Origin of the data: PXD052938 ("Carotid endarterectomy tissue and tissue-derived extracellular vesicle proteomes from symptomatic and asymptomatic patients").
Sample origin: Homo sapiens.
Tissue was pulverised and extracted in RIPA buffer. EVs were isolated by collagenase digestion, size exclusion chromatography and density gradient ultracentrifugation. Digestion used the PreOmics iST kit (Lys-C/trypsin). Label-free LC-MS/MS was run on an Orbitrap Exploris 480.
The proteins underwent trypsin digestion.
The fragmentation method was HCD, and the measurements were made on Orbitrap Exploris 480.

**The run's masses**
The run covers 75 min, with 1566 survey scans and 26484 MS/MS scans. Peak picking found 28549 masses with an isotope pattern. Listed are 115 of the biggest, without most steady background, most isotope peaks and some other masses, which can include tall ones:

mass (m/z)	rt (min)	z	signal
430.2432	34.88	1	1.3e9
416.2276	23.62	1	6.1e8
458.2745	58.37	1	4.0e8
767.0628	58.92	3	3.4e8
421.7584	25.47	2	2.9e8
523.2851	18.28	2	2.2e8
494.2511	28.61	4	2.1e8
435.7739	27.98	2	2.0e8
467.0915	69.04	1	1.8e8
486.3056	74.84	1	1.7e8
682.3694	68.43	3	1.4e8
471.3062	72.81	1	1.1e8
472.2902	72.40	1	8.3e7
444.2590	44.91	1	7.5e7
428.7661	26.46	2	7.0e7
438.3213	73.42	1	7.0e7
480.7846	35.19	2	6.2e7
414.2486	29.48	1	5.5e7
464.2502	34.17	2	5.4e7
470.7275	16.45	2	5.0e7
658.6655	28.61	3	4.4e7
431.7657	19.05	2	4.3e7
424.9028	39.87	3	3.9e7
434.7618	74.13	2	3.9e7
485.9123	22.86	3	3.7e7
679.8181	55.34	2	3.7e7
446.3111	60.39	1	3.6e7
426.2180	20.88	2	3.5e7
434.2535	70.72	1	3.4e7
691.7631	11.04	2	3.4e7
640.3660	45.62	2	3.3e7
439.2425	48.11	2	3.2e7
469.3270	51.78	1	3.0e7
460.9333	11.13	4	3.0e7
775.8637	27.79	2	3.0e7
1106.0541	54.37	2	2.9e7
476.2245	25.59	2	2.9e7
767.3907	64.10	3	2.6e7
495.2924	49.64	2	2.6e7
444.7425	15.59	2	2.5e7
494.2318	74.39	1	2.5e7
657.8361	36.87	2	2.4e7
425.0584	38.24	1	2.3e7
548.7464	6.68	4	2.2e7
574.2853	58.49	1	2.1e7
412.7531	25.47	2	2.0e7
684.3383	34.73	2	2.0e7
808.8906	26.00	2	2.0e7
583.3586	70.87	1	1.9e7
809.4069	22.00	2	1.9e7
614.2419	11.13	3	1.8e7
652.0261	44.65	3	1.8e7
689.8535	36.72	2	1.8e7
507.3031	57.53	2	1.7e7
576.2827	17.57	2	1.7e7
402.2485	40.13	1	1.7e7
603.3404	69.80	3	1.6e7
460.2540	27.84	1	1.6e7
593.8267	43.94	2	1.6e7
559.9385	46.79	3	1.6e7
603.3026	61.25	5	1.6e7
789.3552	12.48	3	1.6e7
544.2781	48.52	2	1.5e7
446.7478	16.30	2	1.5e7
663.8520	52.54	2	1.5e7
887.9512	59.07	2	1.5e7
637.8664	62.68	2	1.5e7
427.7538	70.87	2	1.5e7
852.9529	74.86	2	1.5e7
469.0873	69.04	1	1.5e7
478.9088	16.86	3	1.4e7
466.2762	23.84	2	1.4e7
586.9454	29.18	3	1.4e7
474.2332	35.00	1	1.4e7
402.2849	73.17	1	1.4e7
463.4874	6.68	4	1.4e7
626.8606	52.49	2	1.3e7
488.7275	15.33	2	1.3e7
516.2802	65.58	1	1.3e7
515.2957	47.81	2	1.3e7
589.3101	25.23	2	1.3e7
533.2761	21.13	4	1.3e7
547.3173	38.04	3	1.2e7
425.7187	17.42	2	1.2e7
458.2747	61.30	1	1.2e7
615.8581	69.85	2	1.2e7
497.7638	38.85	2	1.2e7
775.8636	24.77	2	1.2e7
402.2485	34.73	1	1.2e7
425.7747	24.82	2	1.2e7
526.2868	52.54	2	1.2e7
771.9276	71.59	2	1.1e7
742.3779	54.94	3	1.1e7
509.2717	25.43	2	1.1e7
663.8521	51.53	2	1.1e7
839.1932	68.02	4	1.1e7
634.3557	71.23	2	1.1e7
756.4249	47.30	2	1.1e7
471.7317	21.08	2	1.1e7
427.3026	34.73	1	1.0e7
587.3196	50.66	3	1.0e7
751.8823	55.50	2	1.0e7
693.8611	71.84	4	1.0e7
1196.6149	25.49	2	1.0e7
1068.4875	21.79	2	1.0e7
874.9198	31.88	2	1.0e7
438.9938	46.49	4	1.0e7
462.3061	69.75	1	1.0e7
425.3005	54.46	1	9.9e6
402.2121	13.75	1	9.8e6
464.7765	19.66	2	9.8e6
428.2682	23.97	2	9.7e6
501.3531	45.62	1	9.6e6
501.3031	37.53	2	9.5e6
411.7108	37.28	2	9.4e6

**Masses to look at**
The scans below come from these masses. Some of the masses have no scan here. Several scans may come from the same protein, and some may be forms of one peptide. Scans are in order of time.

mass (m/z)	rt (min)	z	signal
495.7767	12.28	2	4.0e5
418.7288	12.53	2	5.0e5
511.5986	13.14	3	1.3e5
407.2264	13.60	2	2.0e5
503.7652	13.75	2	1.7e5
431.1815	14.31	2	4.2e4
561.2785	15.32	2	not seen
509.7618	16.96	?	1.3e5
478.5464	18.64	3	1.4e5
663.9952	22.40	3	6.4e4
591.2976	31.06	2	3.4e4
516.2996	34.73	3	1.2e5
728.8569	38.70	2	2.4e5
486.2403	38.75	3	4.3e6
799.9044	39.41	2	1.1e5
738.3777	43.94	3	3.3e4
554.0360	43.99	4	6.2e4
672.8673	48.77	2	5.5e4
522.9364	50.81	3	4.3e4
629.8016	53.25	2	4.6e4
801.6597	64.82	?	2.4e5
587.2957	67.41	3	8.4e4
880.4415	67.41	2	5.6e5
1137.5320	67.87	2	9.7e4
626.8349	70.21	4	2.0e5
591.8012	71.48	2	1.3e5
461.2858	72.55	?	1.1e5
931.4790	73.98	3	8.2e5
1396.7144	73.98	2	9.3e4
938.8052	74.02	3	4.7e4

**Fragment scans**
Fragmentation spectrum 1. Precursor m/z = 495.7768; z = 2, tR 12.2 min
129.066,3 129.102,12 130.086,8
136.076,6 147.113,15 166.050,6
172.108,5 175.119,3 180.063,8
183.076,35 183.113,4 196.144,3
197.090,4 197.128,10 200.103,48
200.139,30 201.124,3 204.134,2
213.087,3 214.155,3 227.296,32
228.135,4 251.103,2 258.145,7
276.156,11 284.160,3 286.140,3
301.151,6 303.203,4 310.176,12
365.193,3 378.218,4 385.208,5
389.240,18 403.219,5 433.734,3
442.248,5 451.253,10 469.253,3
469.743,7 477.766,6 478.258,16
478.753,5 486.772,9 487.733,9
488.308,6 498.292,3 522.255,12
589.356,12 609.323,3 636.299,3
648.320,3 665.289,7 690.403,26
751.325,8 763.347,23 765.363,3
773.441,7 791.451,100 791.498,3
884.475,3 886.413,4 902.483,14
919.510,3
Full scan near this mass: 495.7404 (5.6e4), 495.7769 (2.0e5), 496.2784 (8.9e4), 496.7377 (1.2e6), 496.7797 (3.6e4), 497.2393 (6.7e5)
Suggested sequence: AQTTTVLEK 99%
Fragment ions: 129.10 = y1-H2O | 130.09 = y1-NH3 | 147.11 = y1 | 172.11 = a2 | 183.08 = b2-NH3 | 183.11 = internal TV-H2O | 200.10 = b2 | 201.12 = internal TV | 258.15 = y2-H2O | 276.16 = y2 | 301.15 = b3 | 389.24 = y3 | 403.22 = internal TTTV | 451.25 = y8-H2O++ | 486.77 = precursor-H2O++ | 488.31 = y4 | 589.36 = y5 | 690.40 = y6 | 773.44 = y7-H2O | 791.45 = y7 | 902.48 = y8-NH3 | 919.51 = y8

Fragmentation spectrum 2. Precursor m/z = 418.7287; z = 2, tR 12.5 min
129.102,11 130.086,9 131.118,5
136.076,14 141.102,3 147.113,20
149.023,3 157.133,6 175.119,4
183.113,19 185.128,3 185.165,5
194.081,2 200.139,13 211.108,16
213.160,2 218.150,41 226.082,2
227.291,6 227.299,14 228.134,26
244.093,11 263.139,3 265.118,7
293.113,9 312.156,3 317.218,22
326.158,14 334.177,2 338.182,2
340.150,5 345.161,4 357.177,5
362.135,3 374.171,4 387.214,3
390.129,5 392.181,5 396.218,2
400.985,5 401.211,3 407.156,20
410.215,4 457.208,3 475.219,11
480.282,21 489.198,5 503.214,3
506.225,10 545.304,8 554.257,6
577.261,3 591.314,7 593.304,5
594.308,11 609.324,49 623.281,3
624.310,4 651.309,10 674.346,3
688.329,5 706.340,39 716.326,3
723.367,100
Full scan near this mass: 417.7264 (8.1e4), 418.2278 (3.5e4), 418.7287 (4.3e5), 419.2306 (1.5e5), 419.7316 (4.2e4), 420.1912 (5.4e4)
Suggested sequence: LNEYVAK 99%
Fragment ions: 129.10 = y1-H2O | 130.09 = y1-NH3 | 136.08 = immonium Y | 147.11 = y1 | 200.14 = a2 | 211.11 = b2-NH3 | 218.15 = y2 | 226.08 = internal NE-H2O | 228.13 = b2 | 244.09 = internal NE | 263.14 = internal YV | 265.12 = internal EY-CO | 293.11 = internal EY | 317.22 = y3 | 334.18 = internal YVA | 340.15 = b3-NH3 | 357.18 = b3 | 374.17 = internal EYV-H2O | 392.18 = internal EYV | 407.16 = internal NEY | 410.22 = precursor-NH3++ | 480.28 = y4 | 503.21 = b4-NH3 | 506.23 = internal NEYV | 591.31 = y5-H2O | 609.32 = y5 | 706.34 = y6-NH3 | 723.37 = y6

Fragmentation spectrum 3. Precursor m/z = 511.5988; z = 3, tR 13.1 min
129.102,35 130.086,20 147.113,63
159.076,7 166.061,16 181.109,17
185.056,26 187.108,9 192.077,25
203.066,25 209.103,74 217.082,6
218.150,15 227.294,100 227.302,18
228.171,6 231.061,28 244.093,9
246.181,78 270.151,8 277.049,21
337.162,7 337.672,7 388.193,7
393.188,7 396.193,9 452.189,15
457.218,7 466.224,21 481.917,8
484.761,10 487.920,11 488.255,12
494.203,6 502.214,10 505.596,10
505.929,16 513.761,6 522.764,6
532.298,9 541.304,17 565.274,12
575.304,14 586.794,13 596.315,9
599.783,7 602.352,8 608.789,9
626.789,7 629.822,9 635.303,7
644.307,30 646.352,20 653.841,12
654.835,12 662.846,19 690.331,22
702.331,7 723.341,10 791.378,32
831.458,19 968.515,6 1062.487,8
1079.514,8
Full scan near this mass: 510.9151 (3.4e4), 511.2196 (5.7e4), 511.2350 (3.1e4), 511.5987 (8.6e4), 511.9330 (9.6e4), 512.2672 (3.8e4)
Suggested sequence: AHQDIHTQLQDVK 99%
Fragment ions: 129.10 = y1-H2O | 130.09 = y1-NH3 | 147.11 = y1 | 181.11 = y3++ | 209.10 = b2 | 228.17 = y2-H2O | 244.09 = internal QD | 246.18 = y2 | 337.16 = b3 | 393.19 = b7-H2O++ | 452.19 = b4 | 457.22 = b8-H2O++ | 466.22 = b8++ | 484.76 = y8++ | 487.92 = y12+++ | 488.26 = y12+++ iso1 | 505.60 = precursor-H2O+++ | 505.93 = precursor-H2O+++ iso1 | 513.76 = b9-H2O++ | 522.76 = b9++ | 532.30 = y9-H2O++ | 541.30 = y9++ | 565.27 = b5 | 586.79 = b10++ | 602.35 = y5 | 635.30 = b11-H2O++ | 644.31 = b11++ | 653.84 = y11-H2O++ | 662.85 = y11++ | 702.33 = b6 | 831.46 = y7 | 968.52 = y8

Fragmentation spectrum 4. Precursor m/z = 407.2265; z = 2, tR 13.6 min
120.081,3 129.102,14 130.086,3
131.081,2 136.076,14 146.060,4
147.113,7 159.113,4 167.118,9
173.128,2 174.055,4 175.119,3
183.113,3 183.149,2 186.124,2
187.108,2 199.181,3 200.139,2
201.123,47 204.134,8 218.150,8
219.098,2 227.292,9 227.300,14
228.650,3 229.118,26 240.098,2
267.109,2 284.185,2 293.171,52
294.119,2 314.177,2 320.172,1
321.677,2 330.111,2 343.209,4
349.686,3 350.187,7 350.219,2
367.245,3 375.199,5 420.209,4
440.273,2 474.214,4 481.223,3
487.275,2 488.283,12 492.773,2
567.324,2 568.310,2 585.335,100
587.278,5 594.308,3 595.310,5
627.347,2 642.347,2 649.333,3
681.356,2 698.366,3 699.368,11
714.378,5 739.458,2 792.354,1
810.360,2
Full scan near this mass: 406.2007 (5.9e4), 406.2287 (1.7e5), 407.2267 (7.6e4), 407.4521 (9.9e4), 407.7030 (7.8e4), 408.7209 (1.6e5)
Suggested sequence: VEPLRAE 99%
Fragment ions: 201.12 = a2 | 219.10 = y2 | 229.12 = b2 | 293.17 = y5++ | 367.25 = internal PLR | 375.20 = y3 | 488.28 = y4 | 567.32 = y5-H2O | 568.31 = y5-NH3 | 585.34 = y5 | 714.38 = y6

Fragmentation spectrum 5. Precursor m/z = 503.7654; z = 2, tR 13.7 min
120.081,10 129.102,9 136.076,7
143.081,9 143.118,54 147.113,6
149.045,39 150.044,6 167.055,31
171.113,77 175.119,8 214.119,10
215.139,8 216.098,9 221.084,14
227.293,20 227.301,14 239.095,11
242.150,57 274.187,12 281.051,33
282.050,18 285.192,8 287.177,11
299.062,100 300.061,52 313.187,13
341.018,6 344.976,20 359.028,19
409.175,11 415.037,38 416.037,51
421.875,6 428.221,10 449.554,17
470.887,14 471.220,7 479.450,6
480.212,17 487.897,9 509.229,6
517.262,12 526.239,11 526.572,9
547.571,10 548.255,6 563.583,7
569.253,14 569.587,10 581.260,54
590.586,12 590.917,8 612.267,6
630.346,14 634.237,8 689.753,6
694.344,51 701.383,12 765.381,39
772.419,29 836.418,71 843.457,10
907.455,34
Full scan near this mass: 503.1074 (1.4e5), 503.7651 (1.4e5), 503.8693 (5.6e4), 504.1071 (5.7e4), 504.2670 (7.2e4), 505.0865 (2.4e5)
Suggested sequence: VAAALTAM(+15.99)DK 99%
Fragment ions: 129.10 = y1-H2O | 143.12 = a2 | 147.11 = y1 | 171.11 = b2 | 214.12 = internal AAA | 242.15 = b3 | 285.19 = a4 | 313.19 = b4 | 409.18 = y3 | 480.21 = y4 | 517.26 = y5-CH4SO | 581.26 = y5 | 630.35 = y6-CH4SO | 694.34 = y6 | 701.38 = y7-CH4SO | 765.38 = y7 | 772.42 = y8-CH4SO | 836.42 = y8 | 843.46 = y9-CH4SO | 907.46 = y9

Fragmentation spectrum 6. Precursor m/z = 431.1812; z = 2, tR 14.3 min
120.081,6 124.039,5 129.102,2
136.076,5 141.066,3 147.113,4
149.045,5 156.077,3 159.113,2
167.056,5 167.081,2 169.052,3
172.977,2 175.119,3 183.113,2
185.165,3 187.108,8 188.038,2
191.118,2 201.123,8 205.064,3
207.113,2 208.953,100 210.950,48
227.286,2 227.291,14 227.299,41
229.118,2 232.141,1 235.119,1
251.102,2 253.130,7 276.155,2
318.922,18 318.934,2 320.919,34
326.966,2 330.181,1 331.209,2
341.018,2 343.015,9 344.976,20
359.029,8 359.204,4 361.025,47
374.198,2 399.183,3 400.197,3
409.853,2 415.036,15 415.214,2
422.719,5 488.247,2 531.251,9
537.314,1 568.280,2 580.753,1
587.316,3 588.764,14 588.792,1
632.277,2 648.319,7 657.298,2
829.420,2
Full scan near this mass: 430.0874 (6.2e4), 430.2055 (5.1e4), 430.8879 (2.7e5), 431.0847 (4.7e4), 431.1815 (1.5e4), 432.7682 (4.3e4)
Suggested sequence: GM(+15.99)EQFPH 40%
Fragment ions: 120.08 = immonium F | 141.07 = b2-CH4SO | 156.08 = y1 | 205.06 = b2 | 235.12 = y2-H2O | 253.13 = y2 | 399.18 = precursor-CH4SO++ | 400.20 = y3 | 657.30 = y5

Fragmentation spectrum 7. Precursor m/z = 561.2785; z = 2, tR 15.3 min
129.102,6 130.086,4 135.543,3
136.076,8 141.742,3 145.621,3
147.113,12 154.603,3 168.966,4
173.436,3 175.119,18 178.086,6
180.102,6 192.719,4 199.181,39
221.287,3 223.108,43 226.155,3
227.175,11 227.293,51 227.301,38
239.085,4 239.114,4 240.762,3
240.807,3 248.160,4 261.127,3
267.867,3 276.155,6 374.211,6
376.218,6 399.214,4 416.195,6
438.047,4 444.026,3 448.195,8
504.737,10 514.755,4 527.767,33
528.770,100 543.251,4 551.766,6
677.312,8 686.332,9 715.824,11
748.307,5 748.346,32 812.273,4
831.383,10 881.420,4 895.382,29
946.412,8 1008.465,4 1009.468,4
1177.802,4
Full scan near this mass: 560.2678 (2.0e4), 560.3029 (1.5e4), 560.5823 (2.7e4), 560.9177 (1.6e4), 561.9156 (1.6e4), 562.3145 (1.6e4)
Suggested sequence: ILM(+15.99)ADADGATK 99%
Fragment ions: 129.10 = y1-H2O | 130.09 = y1-NH3 | 147.11 = y1 | 199.18 = a2 | 227.18 = b2 | 248.16 = y2 | 374.21 = b3 | 376.22 = y4 | 416.20 = y9-CH4SO++ | 448.20 = y9++ | 504.74 = y10++ | 677.31 = y7 | 748.35 = y8 | 831.38 = y9-CH4SO | 895.38 = y9 | 1008.47 = y10 | 1009.47 = y10 iso1

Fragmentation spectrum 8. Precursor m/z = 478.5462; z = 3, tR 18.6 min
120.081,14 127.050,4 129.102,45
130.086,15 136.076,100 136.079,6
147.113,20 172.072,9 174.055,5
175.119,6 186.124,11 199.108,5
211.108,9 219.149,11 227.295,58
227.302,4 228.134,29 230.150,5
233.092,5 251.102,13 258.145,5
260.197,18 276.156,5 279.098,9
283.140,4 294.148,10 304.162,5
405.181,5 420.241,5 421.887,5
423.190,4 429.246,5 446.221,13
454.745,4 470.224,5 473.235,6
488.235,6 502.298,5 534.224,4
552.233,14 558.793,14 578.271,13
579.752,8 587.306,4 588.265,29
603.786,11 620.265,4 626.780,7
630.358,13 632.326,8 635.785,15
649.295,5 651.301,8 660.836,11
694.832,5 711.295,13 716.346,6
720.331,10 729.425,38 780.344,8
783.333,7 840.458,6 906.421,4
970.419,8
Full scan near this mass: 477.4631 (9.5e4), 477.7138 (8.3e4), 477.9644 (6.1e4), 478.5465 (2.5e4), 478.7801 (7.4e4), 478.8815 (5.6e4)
Suggested sequence: YDGKW(+3.99)EVEEM(+15.99)K 90%
Fragment ions: 129.10 = y1-H2O | 130.09 = y1-NH3 | 136.08 = immonium Y | 147.11 = y1 | 230.15 = y2-CH4SO | 251.10 = a2 | 279.10 = b2 | 294.15 = y2 | 405.18 = y3-H2O | 423.19 = y3 | 488.24 = y4-CH4SO | 534.22 = y4-H2O | 552.23 = y4 | 578.27 = y9++ | 587.31 = y5-CH4SO | 603.79 = y10-CH4SO++ | 626.78 = y10-H2O++ | 635.79 = y10++ | 651.30 = y5 | 716.35 = y6-CH4SO | 780.34 = y6 | 783.33 = b6 | 906.42 = y7-CH4SO | 970.42 = y7

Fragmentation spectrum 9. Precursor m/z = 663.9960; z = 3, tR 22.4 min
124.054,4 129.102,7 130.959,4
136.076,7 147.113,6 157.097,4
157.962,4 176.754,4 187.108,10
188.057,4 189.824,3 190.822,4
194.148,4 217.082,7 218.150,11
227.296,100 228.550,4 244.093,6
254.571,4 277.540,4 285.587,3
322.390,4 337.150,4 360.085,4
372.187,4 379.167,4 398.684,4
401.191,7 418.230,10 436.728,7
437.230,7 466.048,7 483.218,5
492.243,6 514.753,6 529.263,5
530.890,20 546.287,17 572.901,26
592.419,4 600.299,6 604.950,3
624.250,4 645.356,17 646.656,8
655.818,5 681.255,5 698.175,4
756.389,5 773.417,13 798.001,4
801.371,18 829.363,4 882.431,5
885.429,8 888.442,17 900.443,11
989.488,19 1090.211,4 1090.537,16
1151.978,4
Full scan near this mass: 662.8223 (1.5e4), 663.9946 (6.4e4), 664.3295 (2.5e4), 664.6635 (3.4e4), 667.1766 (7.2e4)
Suggested sequence: EGK(+58.01)QVGSGVTTDQVQAEAK 70%
Fragment ions: 129.10 = y1-H2O | 147.11 = y1 | 218.15 = y2 | 372.19 = internal GK(+58.01)Q | 401.19 = b8++ | 418.23 = y4 | 483.22 = b4-H2O | 492.24 = b10-H2O++ | 529.26 = y5-NH3 | 546.29 = y5 | 600.30 = b5 | 645.36 = y6 | 756.39 = y7-NH3 | 773.42 = y7 | 801.37 = b8 | 882.43 = b9-H2O | 888.44 = y8 | 900.44 = b9 | 989.49 = y9 | 1090.54 = y10

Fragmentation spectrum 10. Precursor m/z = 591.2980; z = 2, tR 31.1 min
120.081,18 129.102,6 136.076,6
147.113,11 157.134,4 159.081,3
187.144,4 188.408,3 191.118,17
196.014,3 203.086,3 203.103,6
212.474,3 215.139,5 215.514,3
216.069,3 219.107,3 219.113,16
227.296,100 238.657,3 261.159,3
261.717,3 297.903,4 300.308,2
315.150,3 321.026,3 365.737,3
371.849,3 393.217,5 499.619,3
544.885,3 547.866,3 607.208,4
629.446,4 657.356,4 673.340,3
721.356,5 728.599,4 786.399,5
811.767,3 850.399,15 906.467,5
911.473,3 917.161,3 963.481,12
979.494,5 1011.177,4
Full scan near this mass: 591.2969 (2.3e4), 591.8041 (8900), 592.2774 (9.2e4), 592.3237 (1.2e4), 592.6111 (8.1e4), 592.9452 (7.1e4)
Suggested sequence: AFLEEAQVM(+15.99)K 99%
Fragment ions: 120.08 = immonium F | 129.10 = y1-H2O | 147.11 = y1 | 191.12 = a2 | 219.11 = b2 | 393.22 = y3 | 657.36 = y6-CH4SO | 721.36 = y6 | 786.40 = y7-CH4SO | 850.40 = y7 | 963.48 = y8

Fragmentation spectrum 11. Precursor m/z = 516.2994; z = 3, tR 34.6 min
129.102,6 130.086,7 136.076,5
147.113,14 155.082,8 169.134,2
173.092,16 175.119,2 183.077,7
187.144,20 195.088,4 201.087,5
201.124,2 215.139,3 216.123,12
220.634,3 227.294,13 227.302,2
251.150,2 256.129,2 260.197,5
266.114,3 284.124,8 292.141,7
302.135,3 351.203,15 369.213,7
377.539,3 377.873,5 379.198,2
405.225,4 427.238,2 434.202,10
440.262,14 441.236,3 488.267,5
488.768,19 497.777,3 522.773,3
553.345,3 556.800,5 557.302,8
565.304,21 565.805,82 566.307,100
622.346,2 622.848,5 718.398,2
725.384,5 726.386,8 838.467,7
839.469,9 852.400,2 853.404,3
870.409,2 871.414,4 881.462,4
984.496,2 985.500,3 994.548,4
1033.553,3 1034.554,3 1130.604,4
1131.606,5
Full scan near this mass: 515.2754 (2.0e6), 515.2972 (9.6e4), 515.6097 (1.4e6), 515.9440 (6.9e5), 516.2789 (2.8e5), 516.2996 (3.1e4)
Suggested sequence: LHRPDVYLLPPAR 75%
Fragment ions: 136.08 = immonium Y | 175.12 = y1 | 220.63 = y4++ | 251.15 = b2 | 440.26 = y4 | 441.24 = b7++ | 488.77 = b8-H2O++ | 497.78 = b8++ | 553.35 = y5 | 718.40 = b6 | 881.46 = b7 | 994.55 = b8

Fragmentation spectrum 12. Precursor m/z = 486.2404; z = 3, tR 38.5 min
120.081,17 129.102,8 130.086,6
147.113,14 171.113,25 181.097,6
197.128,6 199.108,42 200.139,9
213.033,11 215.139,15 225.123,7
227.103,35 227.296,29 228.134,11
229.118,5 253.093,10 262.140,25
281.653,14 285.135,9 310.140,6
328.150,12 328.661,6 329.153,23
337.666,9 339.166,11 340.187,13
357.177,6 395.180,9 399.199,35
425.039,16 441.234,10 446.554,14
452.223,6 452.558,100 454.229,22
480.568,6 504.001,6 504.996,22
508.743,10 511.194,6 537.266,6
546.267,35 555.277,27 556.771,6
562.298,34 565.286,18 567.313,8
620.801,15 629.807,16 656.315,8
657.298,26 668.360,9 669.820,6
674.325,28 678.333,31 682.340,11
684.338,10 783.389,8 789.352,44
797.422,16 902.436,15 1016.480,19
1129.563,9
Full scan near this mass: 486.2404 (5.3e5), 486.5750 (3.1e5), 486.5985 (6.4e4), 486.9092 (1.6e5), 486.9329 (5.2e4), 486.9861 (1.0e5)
Suggested sequence: TPELNLDQFHDK 99%
Fragment ions: 120.08 = immonium F | 129.10 = y1-H2O | 130.09 = y1-NH3 | 147.11 = y1 | 171.11 = a2 | 181.10 = b2-H2O | 199.11 = b2 | 200.14 = internal LN-CO | 227.10 = internal PE | 228.13 = internal LN | 229.12 = internal LD | 253.09 = internal HD | 262.14 = y2 | 285.14 = internal FH | 310.14 = b3-H2O | 328.15 = b3 | 328.66 = y5-H2O++ | 329.15 = y5-NH3++ | 337.67 = y5++ | 339.17 = internal ELN-H2O | 340.19 = internal PEL | 357.18 = internal ELN | 395.18 = y6++ | 399.20 = y3 | 441.23 = b4 | 452.56 = y11+++ | 454.23 = internal PELN | 480.57 = precursor-NH3+++ | 508.74 = y8++ | 537.27 = b5-H2O | 546.27 = y4 | 555.28 = b5 | 556.77 = y9-NH3++ | 565.29 = y9++ | 567.31 = internal PELNL | 620.80 = y10-H2O++ | 629.81 = y10++ | 656.32 = y5-H2O | 657.30 = y5-NH3 | 668.36 = b6 | 669.82 = y11-NH3++ | 674.33 = y5 | 678.33 = y11++ | 682.34 = internal PELNLD | 783.39 = b7 | 789.35 = y6 | 902.44 = y7 | 1016.48 = y8 | 1129.56 = y9

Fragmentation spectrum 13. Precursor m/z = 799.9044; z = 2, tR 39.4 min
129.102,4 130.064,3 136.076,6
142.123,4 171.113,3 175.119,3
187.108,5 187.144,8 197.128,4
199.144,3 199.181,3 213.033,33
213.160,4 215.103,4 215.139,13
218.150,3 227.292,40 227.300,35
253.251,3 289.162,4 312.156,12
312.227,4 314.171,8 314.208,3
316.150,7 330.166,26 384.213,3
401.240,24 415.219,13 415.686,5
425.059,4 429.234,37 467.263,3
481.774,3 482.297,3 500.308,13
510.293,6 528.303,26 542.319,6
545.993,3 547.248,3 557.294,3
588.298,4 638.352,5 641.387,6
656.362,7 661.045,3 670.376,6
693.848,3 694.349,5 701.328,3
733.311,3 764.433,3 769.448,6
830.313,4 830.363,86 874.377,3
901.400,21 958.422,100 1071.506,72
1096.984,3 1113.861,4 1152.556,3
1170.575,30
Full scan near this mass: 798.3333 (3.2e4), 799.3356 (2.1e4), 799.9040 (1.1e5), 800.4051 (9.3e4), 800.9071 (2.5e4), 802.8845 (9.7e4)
Suggested sequence: LTDVVIGAPGEEENR 99%
Fragment ions: 171.11 = internal IG | 175.12 = y1 | 187.11 = internal DV-CO | 187.14 = a2 | 197.13 = b2-H2O | 199.14 = internal VV | 213.16 = internal VI | 215.10 = internal DV | 215.14 = b2 | 289.16 = y2 | 312.16 = b3-H2O | 312.23 = internal VVI | 314.17 = internal DVV | 316.15 = internal TDV | 330.17 = b3 | 401.24 = a4 | 415.22 = internal TDVV | 415.69 = y7++ | 429.23 = b4 | 500.31 = a5 | 510.29 = b5-H2O | 528.30 = b5 | 547.25 = y4 | 641.39 = b6 | 733.31 = y6 | 769.45 = b8 | 830.36 = y7 | 901.40 = y8 | 958.42 = y9 | 1071.51 = y10 | 1152.56 = y11-H2O | 1170.58 = y11

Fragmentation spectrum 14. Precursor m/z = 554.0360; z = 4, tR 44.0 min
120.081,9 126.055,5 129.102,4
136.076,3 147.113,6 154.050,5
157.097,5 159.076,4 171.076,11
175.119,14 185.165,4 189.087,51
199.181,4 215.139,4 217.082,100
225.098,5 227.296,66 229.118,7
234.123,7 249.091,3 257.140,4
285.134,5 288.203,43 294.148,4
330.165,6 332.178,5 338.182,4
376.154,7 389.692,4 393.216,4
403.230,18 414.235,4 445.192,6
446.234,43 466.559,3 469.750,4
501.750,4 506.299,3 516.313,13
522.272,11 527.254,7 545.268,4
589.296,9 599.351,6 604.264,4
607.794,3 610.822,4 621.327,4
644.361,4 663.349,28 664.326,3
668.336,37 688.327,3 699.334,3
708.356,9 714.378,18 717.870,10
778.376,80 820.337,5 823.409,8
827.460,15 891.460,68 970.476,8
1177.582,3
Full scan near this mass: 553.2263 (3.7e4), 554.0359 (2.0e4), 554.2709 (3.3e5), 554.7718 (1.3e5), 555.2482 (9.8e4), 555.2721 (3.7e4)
Suggested sequence: SHIQQLRVEEDVASDLVM(+15.99)K 90%
Fragment ions: 129.10 = y1-H2O | 147.11 = y1 | 225.10 = b2 | 294.15 = y2 | 338.18 = b3 | 393.22 = y3 | 506.30 = y4 | 610.82 = b10++ | 621.33 = y5 | 644.36 = y6-CH4SO | 668.34 = b11++ | 708.36 = y6 | 717.87 = b12++
Looks chimeric with: SELDM(+15.99)LDIR, 2+, precursor 554.27. Ions: 175.12 = y1 | 217.08 = b2 | 288.20 = y2 | 330.17 = b3 | 403.23 = y3 | 445.19 = b4 | 516.31 = y4 | 663.35 = y5 | 778.38 = y6 | 820.34 = b7 | 891.46 = y7

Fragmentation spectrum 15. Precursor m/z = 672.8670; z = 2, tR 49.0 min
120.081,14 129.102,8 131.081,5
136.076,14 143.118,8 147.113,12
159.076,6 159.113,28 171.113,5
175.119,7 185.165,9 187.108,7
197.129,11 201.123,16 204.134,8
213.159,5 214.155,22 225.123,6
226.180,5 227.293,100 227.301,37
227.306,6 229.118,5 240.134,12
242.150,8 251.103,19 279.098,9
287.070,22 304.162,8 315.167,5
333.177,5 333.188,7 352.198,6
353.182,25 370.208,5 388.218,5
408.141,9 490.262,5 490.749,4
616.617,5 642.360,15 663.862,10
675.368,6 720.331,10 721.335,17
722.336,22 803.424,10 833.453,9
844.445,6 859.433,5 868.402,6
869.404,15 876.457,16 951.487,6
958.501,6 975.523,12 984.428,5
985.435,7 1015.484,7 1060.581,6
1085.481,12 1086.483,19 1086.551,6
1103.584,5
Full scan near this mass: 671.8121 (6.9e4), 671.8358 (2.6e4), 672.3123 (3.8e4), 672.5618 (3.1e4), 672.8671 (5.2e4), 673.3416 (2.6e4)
Suggested sequence: QLQSGKALADWK 90%
Fragment ions: 129.10 = y1-H2O | 147.11 = y1 | 214.16 = a2 | 225.12 = b2-NH3 | 242.15 = b2 | 333.19 = y2 | 353.18 = b3-NH3 | 370.21 = b3 | 642.36 = b6 | 663.86 = precursor-H2O++ | 958.50 = y9-NH3 | 975.52 = y9 | 1086.55 = y10-NH3 | 1103.58 = y10

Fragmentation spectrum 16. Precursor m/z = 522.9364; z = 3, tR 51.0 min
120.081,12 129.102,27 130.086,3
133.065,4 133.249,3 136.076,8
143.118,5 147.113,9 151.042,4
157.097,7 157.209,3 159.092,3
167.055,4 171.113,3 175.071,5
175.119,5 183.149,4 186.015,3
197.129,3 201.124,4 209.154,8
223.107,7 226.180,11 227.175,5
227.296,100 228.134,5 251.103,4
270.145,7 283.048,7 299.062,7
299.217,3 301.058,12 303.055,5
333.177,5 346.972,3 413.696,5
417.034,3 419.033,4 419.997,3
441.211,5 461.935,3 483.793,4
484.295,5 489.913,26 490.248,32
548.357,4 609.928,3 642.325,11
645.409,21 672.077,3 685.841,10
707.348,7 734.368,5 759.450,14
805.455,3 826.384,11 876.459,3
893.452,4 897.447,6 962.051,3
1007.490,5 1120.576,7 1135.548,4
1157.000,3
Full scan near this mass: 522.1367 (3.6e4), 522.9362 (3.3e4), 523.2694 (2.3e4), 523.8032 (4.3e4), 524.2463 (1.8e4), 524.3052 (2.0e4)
Suggested sequence: VPSYLNYHFLGEK 99%
Fragment ions: 120.08 = immonium F | 129.10 = y1-H2O | 130.09 = y1-NH3 | 136.08 = immonium Y | 147.11 = y1 | 197.13 = b2 | 333.18 = y3 | 489.91 = y12+++ | 490.25 = y12+++ iso1 | 642.33 = y10++ | 685.84 = y11++ | 734.37 = y12++ | 893.45 = y7 | 1007.49 = y8 | 1120.58 = y9

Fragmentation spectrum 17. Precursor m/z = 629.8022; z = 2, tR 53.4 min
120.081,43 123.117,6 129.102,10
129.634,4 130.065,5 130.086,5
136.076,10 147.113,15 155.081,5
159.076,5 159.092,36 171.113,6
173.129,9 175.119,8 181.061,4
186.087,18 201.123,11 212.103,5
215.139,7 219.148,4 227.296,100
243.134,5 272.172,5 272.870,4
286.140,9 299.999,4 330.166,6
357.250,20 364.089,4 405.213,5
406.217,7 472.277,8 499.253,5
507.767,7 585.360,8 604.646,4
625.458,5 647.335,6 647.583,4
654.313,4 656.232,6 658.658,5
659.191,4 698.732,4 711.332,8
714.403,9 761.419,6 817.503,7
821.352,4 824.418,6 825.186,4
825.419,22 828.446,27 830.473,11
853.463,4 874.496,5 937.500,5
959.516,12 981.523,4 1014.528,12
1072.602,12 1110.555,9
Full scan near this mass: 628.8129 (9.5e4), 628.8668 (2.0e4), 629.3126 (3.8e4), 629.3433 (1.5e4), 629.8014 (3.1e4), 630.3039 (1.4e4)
Suggested sequence: EDWNEIDPIK 99%
Fragment ions: 129.10 = y1-H2O | 130.09 = y1-NH3 | 147.11 = y1 | 159.09 = immonium W | 357.25 = y3 | 406.22 = y7-NH3++ | 472.28 = y4 | 499.25 = y8-NH3++ | 507.77 = y8++ | 585.36 = y5 | 656.23 = b5-H2O | 714.40 = y6 | 828.45 = y7 | 1014.53 = y8

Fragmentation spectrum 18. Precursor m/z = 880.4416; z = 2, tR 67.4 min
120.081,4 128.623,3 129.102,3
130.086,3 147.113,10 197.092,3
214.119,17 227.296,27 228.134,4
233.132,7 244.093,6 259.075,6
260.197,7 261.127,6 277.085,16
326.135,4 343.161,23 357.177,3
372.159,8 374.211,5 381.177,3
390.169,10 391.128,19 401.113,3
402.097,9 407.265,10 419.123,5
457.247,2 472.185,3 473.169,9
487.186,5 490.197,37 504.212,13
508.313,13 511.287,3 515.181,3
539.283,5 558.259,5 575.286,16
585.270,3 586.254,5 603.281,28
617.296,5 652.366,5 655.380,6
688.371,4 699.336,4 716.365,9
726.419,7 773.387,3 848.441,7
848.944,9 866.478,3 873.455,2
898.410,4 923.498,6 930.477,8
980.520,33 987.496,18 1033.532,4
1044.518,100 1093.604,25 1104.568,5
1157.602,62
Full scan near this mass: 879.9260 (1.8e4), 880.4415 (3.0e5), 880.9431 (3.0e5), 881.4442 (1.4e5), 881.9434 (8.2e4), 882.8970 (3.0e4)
Suggested sequence: VNEM(+15.99)IIGGGM(+15.99)AFTFLK 99%
Fragment ions: 120.08 = immonium F | 129.10 = y1-H2O | 130.09 = y1-NH3 | 147.11 = y1 | 197.09 = b2-NH3 | 214.12 = b2 | 228.13 = internal IGG | 233.13 = internal M(+15.99)I-CO | 244.09 = internal NE | 259.08 = internal EM(+15.99)-H2O | 260.20 = y2 | 261.13 = internal M(+15.99)I | 277.09 = internal EM(+15.99) | 326.14 = b3-NH3 | 343.16 = b3 | 372.16 = internal EM(+15.99)I-H2O | 374.21 = internal M(+15.99)II | 390.17 = internal EM(+15.99)I | 391.13 = internal NEM(+15.99) | 407.27 = y3 | 472.19 = b4-H2O | 473.17 = b4-NH3 | 490.20 = b4 | 504.21 = internal NEM(+15.99)I | 508.31 = y4 | 539.28 = b5-CH4SO | 575.29 = a5 | 585.27 = b5-H2O | 586.25 = b5-NH3 | 603.28 = b5 | 652.37 = b6-CH4SO | 655.38 = y5 | 688.37 = a6 | 699.34 = b6-NH3 | 716.37 = b6 | 726.42 = y6 | 773.39 = b7 | 848.44 = precursor-CH4SO++ | 848.94 = precursor-CH4SO++ iso1 | 866.48 = y8-CH4SO | 873.46 = y7 | 923.50 = y9-CH4SO | 930.48 = y8 | 980.52 = y10-CH4SO | 987.50 = y9 | 1044.52 = y10 | 1093.60 = y11-CH4SO | 1157.60 = y11

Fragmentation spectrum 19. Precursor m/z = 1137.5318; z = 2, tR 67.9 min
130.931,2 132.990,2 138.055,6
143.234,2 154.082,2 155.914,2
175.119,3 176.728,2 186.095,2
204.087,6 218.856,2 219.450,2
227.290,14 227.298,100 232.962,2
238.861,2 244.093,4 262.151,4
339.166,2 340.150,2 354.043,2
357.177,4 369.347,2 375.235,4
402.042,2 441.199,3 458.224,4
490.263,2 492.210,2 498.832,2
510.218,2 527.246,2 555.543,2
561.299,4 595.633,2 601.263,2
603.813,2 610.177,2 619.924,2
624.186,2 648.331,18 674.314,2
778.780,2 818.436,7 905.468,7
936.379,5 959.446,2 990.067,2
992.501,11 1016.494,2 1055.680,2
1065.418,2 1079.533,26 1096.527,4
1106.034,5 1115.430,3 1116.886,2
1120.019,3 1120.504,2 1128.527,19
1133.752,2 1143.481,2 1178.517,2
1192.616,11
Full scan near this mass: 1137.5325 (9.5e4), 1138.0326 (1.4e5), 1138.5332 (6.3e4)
Suggested sequence: QDLTSFNM(+15.99)ELSSSGISADLSR 99%
Fragment ions: 175.12 = y1 | 244.09 = b2 | 262.15 = y2 | 339.17 = b3-H2O | 340.15 = b3-NH3 | 357.18 = b3 | 375.24 = y3 | 441.20 = b4-NH3 | 458.22 = b4 | 490.26 = y4 | 527.25 = b5-H2O | 561.30 = y5 | 648.33 = y6 | 674.31 = b6-H2O | 818.44 = y8 | 905.47 = y9 | 936.38 = b8-NH3 | 959.45 = y18++ | 992.50 = y10 | 1065.42 = b9-NH3 | 1079.53 = y11 | 1128.53 = precursor-H2O++ | 1192.62 = y12

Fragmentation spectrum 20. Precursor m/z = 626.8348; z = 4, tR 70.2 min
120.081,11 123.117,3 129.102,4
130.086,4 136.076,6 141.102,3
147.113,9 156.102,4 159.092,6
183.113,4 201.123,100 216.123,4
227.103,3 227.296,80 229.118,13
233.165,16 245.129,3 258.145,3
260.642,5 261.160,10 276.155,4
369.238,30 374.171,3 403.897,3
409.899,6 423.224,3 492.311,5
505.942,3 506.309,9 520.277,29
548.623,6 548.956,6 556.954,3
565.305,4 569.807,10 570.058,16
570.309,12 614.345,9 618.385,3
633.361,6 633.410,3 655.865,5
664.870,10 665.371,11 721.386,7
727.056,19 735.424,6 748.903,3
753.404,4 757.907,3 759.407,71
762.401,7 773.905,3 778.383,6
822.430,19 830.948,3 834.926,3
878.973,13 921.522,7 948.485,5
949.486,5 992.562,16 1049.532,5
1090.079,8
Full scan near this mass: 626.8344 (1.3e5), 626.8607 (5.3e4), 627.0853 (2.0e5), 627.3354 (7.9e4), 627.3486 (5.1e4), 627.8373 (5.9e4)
Suggested sequence: DIPPILRPSLHSETWEIPFEK 99%
Fragment ions: 120.08 = immonium F | 129.10 = y1-H2O | 130.09 = y1-NH3 | 147.11 = y1 | 159.09 = immonium W | 201.12 = a2 | 229.12 = b2 | 245.13 = internal PF | 258.15 = y2-H2O | 260.64 = y4++ | 276.16 = y2 | 374.17 = internal PFE | 423.22 = b4 | 520.28 = y4 | 569.81 = y19++++ | 570.06 = y19++++ iso1 | 570.31 = y19++++ iso2 | 633.36 = y5 | 727.06 = y18+++ | 759.41 = y19+++ | 762.40 = y6 | 948.49 = y7 | 949.49 = y7 iso1 | 1049.53 = y8 | 1090.08 = y18++

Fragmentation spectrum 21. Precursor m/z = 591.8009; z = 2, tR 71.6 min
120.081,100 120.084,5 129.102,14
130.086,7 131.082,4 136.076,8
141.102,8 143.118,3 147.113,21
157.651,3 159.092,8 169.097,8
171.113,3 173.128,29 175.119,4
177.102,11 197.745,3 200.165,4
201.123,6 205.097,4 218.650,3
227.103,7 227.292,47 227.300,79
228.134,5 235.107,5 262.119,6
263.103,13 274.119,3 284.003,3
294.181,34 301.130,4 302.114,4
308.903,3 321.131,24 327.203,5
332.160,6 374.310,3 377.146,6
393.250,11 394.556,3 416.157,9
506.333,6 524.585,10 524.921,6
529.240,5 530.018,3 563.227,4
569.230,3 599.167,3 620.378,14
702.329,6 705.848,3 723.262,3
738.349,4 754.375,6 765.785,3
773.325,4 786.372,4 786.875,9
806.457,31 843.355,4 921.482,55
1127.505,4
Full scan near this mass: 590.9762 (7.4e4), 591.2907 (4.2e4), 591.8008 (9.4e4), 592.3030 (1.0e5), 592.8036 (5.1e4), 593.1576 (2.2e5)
Suggested sequence: GGFDWNLVFK 99%
Fragment ions: 120.08 = immonium F | 129.10 = y1-H2O | 130.09 = y1-NH3 | 147.11 = y1 | 159.09 = immonium W | 177.10 = internal GF-CO | 205.10 = internal GF | 228.13 = internal NL | 235.11 = internal FD-CO | 262.12 = b3 | 263.10 = internal FD | 274.12 = internal DW-CO | 294.18 = y2 | 301.13 = internal WN | 302.11 = internal DW | 327.20 = internal NLV | 377.15 = b4 | 393.25 = y3 | 416.16 = internal DWN | 506.33 = y4 | 529.24 = internal DWNL | 563.23 = b5 | 620.38 = y5 | 773.33 = b7-NH3 | 806.46 = y6 | 921.48 = y7

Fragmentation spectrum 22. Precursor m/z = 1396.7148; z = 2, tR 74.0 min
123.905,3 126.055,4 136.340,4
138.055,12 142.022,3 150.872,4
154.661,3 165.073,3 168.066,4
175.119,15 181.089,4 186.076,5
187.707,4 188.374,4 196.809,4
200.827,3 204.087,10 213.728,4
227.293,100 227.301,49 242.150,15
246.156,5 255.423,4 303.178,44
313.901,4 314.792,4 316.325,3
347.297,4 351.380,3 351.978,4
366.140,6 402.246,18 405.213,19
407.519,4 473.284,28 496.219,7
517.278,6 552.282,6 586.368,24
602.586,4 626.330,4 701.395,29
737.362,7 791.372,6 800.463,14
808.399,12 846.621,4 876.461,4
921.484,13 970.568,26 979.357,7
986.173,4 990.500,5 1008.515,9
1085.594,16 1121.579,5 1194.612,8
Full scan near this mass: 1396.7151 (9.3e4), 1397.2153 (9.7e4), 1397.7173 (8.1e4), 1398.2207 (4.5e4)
Suggested sequence: LQYFGQALSGGQDLTQDGLVDLAVGAR 99%
Fragment ions: 175.12 = y1 | 242.15 = b2 | 246.16 = y2 | 303.18 = y3 | 402.25 = y4 | 405.21 = b3 | 473.28 = y5 | 496.22 = internal QYFG | 552.28 = b4 | 586.37 = y6 | 701.40 = y7 | 737.36 = b6 | 791.37 = b7-NH3 | 800.46 = y8 | 808.40 = b7 | 921.48 = b8 | 970.57 = y10 | 990.50 = b9-H2O | 1008.52 = b9 | 1085.59 = y11 | 1194.61 = y24++

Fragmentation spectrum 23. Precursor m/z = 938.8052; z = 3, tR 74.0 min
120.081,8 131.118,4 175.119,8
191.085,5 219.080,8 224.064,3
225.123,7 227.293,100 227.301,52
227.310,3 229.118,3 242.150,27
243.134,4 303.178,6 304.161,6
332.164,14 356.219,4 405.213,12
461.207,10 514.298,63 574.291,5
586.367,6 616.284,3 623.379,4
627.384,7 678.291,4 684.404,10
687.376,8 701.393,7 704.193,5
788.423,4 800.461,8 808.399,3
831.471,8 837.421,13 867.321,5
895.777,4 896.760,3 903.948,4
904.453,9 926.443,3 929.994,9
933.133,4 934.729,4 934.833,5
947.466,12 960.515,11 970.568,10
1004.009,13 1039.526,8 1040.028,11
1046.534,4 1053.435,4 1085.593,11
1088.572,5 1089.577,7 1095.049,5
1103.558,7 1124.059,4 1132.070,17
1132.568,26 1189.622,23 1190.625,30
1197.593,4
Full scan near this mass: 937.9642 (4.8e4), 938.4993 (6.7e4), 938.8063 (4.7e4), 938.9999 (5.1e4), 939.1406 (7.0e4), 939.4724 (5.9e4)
Relative to scan 22, the neutral mass is about 21.98 Da heavier. Shared peaks include that scan's b7, y1, y3, y6, y7, y8, y10 and y11.
Suggested sequence: LQYFGQALSGGQDLTQDGLVDLAVGAR + a sodium ion in place of a proton (+21.982 Da) (site open) 90%
Fragment ions: 120.08 = immonium F | 175.12 = y1 | 225.12 = b2-NH3 | 242.15 = b2 | 303.18 = y3 | 405.21 = b3 | 586.37 = y6 | 701.39 = y7 | 800.46 = y8 | 808.40 = b7 | 903.95 = y18++ | 904.45 = b8-NH3 | 933.13 = precursor-NH3+++ | 947.47 = y19++ | 970.57 = y10 | 1004.01 = y20++ | 1039.53 = y21++ | 1040.03 = y21++ iso1 | 1085.59 = y11 | 1095.05 = y22-NH3++ | 1103.56 = y22++ | 1132.07 = y23++ | 1132.57 = y23++ iso1

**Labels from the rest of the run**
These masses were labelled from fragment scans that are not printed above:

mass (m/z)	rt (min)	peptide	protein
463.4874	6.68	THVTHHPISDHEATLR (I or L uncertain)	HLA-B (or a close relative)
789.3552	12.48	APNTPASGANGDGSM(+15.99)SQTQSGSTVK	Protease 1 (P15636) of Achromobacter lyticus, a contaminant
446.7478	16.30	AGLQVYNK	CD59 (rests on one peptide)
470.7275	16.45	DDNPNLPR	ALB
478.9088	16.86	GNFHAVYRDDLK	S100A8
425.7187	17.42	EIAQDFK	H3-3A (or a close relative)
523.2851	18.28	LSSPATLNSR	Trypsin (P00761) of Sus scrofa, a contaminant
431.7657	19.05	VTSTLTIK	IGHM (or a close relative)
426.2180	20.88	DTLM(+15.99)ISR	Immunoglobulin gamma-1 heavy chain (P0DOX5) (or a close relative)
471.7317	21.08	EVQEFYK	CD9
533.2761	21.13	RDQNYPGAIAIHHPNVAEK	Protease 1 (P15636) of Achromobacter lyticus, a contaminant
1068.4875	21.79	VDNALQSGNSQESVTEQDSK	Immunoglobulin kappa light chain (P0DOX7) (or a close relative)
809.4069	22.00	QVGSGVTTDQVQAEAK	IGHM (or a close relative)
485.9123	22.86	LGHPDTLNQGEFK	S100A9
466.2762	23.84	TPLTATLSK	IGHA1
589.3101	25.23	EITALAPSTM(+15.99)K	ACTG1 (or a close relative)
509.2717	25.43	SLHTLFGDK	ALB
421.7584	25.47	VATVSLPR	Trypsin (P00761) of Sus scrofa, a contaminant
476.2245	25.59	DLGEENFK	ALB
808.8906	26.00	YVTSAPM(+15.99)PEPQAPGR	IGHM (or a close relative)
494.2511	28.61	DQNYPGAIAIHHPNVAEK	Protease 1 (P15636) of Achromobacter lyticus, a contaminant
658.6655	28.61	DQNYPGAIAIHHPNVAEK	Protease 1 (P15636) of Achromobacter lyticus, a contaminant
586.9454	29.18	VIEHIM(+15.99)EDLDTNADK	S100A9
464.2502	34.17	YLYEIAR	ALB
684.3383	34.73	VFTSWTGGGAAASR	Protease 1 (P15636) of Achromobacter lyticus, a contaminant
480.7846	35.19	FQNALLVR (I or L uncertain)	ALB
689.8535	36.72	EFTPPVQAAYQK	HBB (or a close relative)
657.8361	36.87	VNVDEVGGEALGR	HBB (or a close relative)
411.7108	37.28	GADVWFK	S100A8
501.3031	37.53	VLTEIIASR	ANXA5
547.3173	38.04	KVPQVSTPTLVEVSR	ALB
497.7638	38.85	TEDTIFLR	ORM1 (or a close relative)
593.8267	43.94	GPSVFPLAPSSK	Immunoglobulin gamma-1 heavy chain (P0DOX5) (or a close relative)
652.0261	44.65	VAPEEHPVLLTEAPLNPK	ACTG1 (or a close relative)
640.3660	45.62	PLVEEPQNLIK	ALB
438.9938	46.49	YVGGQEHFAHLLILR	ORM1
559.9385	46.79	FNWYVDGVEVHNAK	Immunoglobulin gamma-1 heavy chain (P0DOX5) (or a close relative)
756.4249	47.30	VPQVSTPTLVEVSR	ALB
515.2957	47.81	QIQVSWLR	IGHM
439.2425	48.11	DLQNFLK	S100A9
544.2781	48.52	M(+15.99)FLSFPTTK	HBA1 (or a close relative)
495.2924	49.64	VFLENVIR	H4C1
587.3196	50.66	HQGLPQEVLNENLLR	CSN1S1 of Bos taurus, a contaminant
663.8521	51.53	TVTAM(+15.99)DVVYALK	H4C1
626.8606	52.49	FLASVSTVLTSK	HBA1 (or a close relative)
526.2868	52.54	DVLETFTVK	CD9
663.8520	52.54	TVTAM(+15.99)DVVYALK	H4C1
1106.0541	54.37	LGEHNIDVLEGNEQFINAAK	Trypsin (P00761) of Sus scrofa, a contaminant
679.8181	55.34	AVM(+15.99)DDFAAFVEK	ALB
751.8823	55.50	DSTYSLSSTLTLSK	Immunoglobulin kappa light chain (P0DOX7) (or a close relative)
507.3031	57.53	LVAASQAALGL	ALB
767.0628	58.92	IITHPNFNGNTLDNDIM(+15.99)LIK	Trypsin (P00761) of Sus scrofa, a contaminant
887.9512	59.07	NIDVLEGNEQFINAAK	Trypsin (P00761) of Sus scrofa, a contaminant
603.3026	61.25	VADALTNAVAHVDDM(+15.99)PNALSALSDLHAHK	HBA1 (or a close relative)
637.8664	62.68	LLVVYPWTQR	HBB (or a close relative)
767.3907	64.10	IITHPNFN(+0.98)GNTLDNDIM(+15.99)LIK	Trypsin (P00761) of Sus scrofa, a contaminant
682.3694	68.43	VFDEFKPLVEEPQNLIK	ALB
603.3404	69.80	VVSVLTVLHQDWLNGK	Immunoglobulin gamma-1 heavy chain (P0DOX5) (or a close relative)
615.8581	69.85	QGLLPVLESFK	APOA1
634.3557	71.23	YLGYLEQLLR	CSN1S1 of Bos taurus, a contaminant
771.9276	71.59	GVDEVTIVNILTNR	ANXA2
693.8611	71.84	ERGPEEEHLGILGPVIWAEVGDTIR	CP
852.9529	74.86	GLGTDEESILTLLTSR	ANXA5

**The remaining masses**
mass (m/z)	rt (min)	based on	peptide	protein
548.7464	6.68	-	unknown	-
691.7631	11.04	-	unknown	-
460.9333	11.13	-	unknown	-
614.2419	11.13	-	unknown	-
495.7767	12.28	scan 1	AQTTTVLEK	ITGAX
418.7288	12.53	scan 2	LNEYVAK	CD53
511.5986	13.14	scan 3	AHQDIHTQLQDVK	GOLIM4
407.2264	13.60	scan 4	VEPLRAE	APOA1
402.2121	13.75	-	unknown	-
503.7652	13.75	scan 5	VAAALTAM(+15.99)DK	TYMP
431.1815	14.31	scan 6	GM(+15.99)EQFPH (only a guess)	M6PR, if the peptide is right
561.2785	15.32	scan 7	ILM(+15.99)ADADGATK	ALG5
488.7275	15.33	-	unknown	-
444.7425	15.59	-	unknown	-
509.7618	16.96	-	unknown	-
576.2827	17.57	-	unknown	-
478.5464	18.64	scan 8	YDGKW(+3.99)EVEEM(+15.99)K	CANX
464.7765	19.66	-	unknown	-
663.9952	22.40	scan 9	EGK(+58.01)QVGSGVTTDQVQAEAK (uncertain)	IGHM (or a close relative), if the peptide is right
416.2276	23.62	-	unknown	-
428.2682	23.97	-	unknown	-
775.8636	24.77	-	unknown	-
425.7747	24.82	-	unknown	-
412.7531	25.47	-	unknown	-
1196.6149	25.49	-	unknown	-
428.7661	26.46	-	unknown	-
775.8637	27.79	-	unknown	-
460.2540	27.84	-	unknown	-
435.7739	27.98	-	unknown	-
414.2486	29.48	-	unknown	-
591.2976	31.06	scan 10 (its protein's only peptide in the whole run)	AFLEEAQVM(+15.99)K	FGR (rests on one peptide)
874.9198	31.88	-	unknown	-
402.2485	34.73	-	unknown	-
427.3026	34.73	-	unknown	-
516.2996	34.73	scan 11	LHRPDVYLLPPAR (uncertain)	IGHM (or a close relative), if the peptide is right
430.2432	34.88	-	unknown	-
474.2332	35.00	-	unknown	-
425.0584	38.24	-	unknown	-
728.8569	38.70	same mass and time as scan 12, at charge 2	TPELNLDQFHDK	CANX
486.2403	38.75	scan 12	TPELNLDQFHDK	CANX
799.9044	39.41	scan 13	LTDVVIGAPGEEENR	ITGAX
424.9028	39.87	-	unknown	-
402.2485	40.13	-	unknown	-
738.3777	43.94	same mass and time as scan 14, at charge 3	SHIQQLRVEEDVASDLVM(+15.99)K	UGGT1
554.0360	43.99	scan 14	SHIQQLRVEEDVASDLVM(+15.99)K	UGGT1
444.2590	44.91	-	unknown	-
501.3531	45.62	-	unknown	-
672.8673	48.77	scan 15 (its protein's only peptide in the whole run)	QLQSGKALADWK	MYH15 (rests on one peptide)
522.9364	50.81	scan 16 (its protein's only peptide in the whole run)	VPSYLNYHFLGEK	FZD1 (rests on one peptide)
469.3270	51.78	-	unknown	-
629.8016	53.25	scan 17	EDWNEIDPIK	GALNT2
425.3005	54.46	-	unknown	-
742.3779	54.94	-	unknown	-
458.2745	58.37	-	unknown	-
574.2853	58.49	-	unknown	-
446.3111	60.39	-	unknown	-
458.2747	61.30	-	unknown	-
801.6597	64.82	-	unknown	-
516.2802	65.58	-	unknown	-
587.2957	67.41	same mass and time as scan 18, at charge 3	VNEM(+15.99)IIGGGM(+15.99)AFTFLK	PGK1
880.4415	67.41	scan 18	VNEM(+15.99)IIGGGM(+15.99)AFTFLK	PGK1
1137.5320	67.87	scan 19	QDLTSFNM(+15.99)ELSSSGISADLSR	ITGAL
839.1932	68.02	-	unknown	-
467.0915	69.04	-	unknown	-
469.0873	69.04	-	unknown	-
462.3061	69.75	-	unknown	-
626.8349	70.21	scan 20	DIPPILRPSLHSETWEIPFEK	ITGAL
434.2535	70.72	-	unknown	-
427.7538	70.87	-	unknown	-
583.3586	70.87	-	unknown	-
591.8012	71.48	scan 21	GGFDWNLVFK	GALNT2
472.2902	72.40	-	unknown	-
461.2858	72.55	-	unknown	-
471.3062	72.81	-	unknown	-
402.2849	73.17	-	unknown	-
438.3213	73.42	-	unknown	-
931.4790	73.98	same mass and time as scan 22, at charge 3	LQYFGQALSGGQDLTQDGLVDLAVGAR	ITGAX
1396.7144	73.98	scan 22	LQYFGQALSGGQDLTQDGLVDLAVGAR	ITGAX
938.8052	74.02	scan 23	LQYFGQALSGGQDLTQDGLVDLAVGAR with a sodium ion in place of a proton (+21.982 Da); the site is not settled	ITGAX
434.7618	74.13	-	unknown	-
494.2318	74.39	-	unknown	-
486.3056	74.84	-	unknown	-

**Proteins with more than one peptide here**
- Scans 1, 13, 22 and 23: 3 peptides of Integrin alpha-X (ITGAX, P20702). These scans cover residues 536-550, 581-607 and 1091-1099 of its 1163 residues.
- Scans 8 and 12: 2 peptides of Calnexin (CANX, P27824). These scans cover residues 100-110 and 171-182 of its 592 residues.
- Scans 17 and 21: 2 peptides of Polypeptide N-acetylgalactosaminyltransferase 2 (GALNT2, Q10471). These scans cover residues 43-52 and 272-281 of its 571 residues.
- Scans 19 and 20: 2 peptides of Integrin alpha-L (ITGAL, P20701). These scans cover residues 340-360 and 749-769 of its 1170 residues.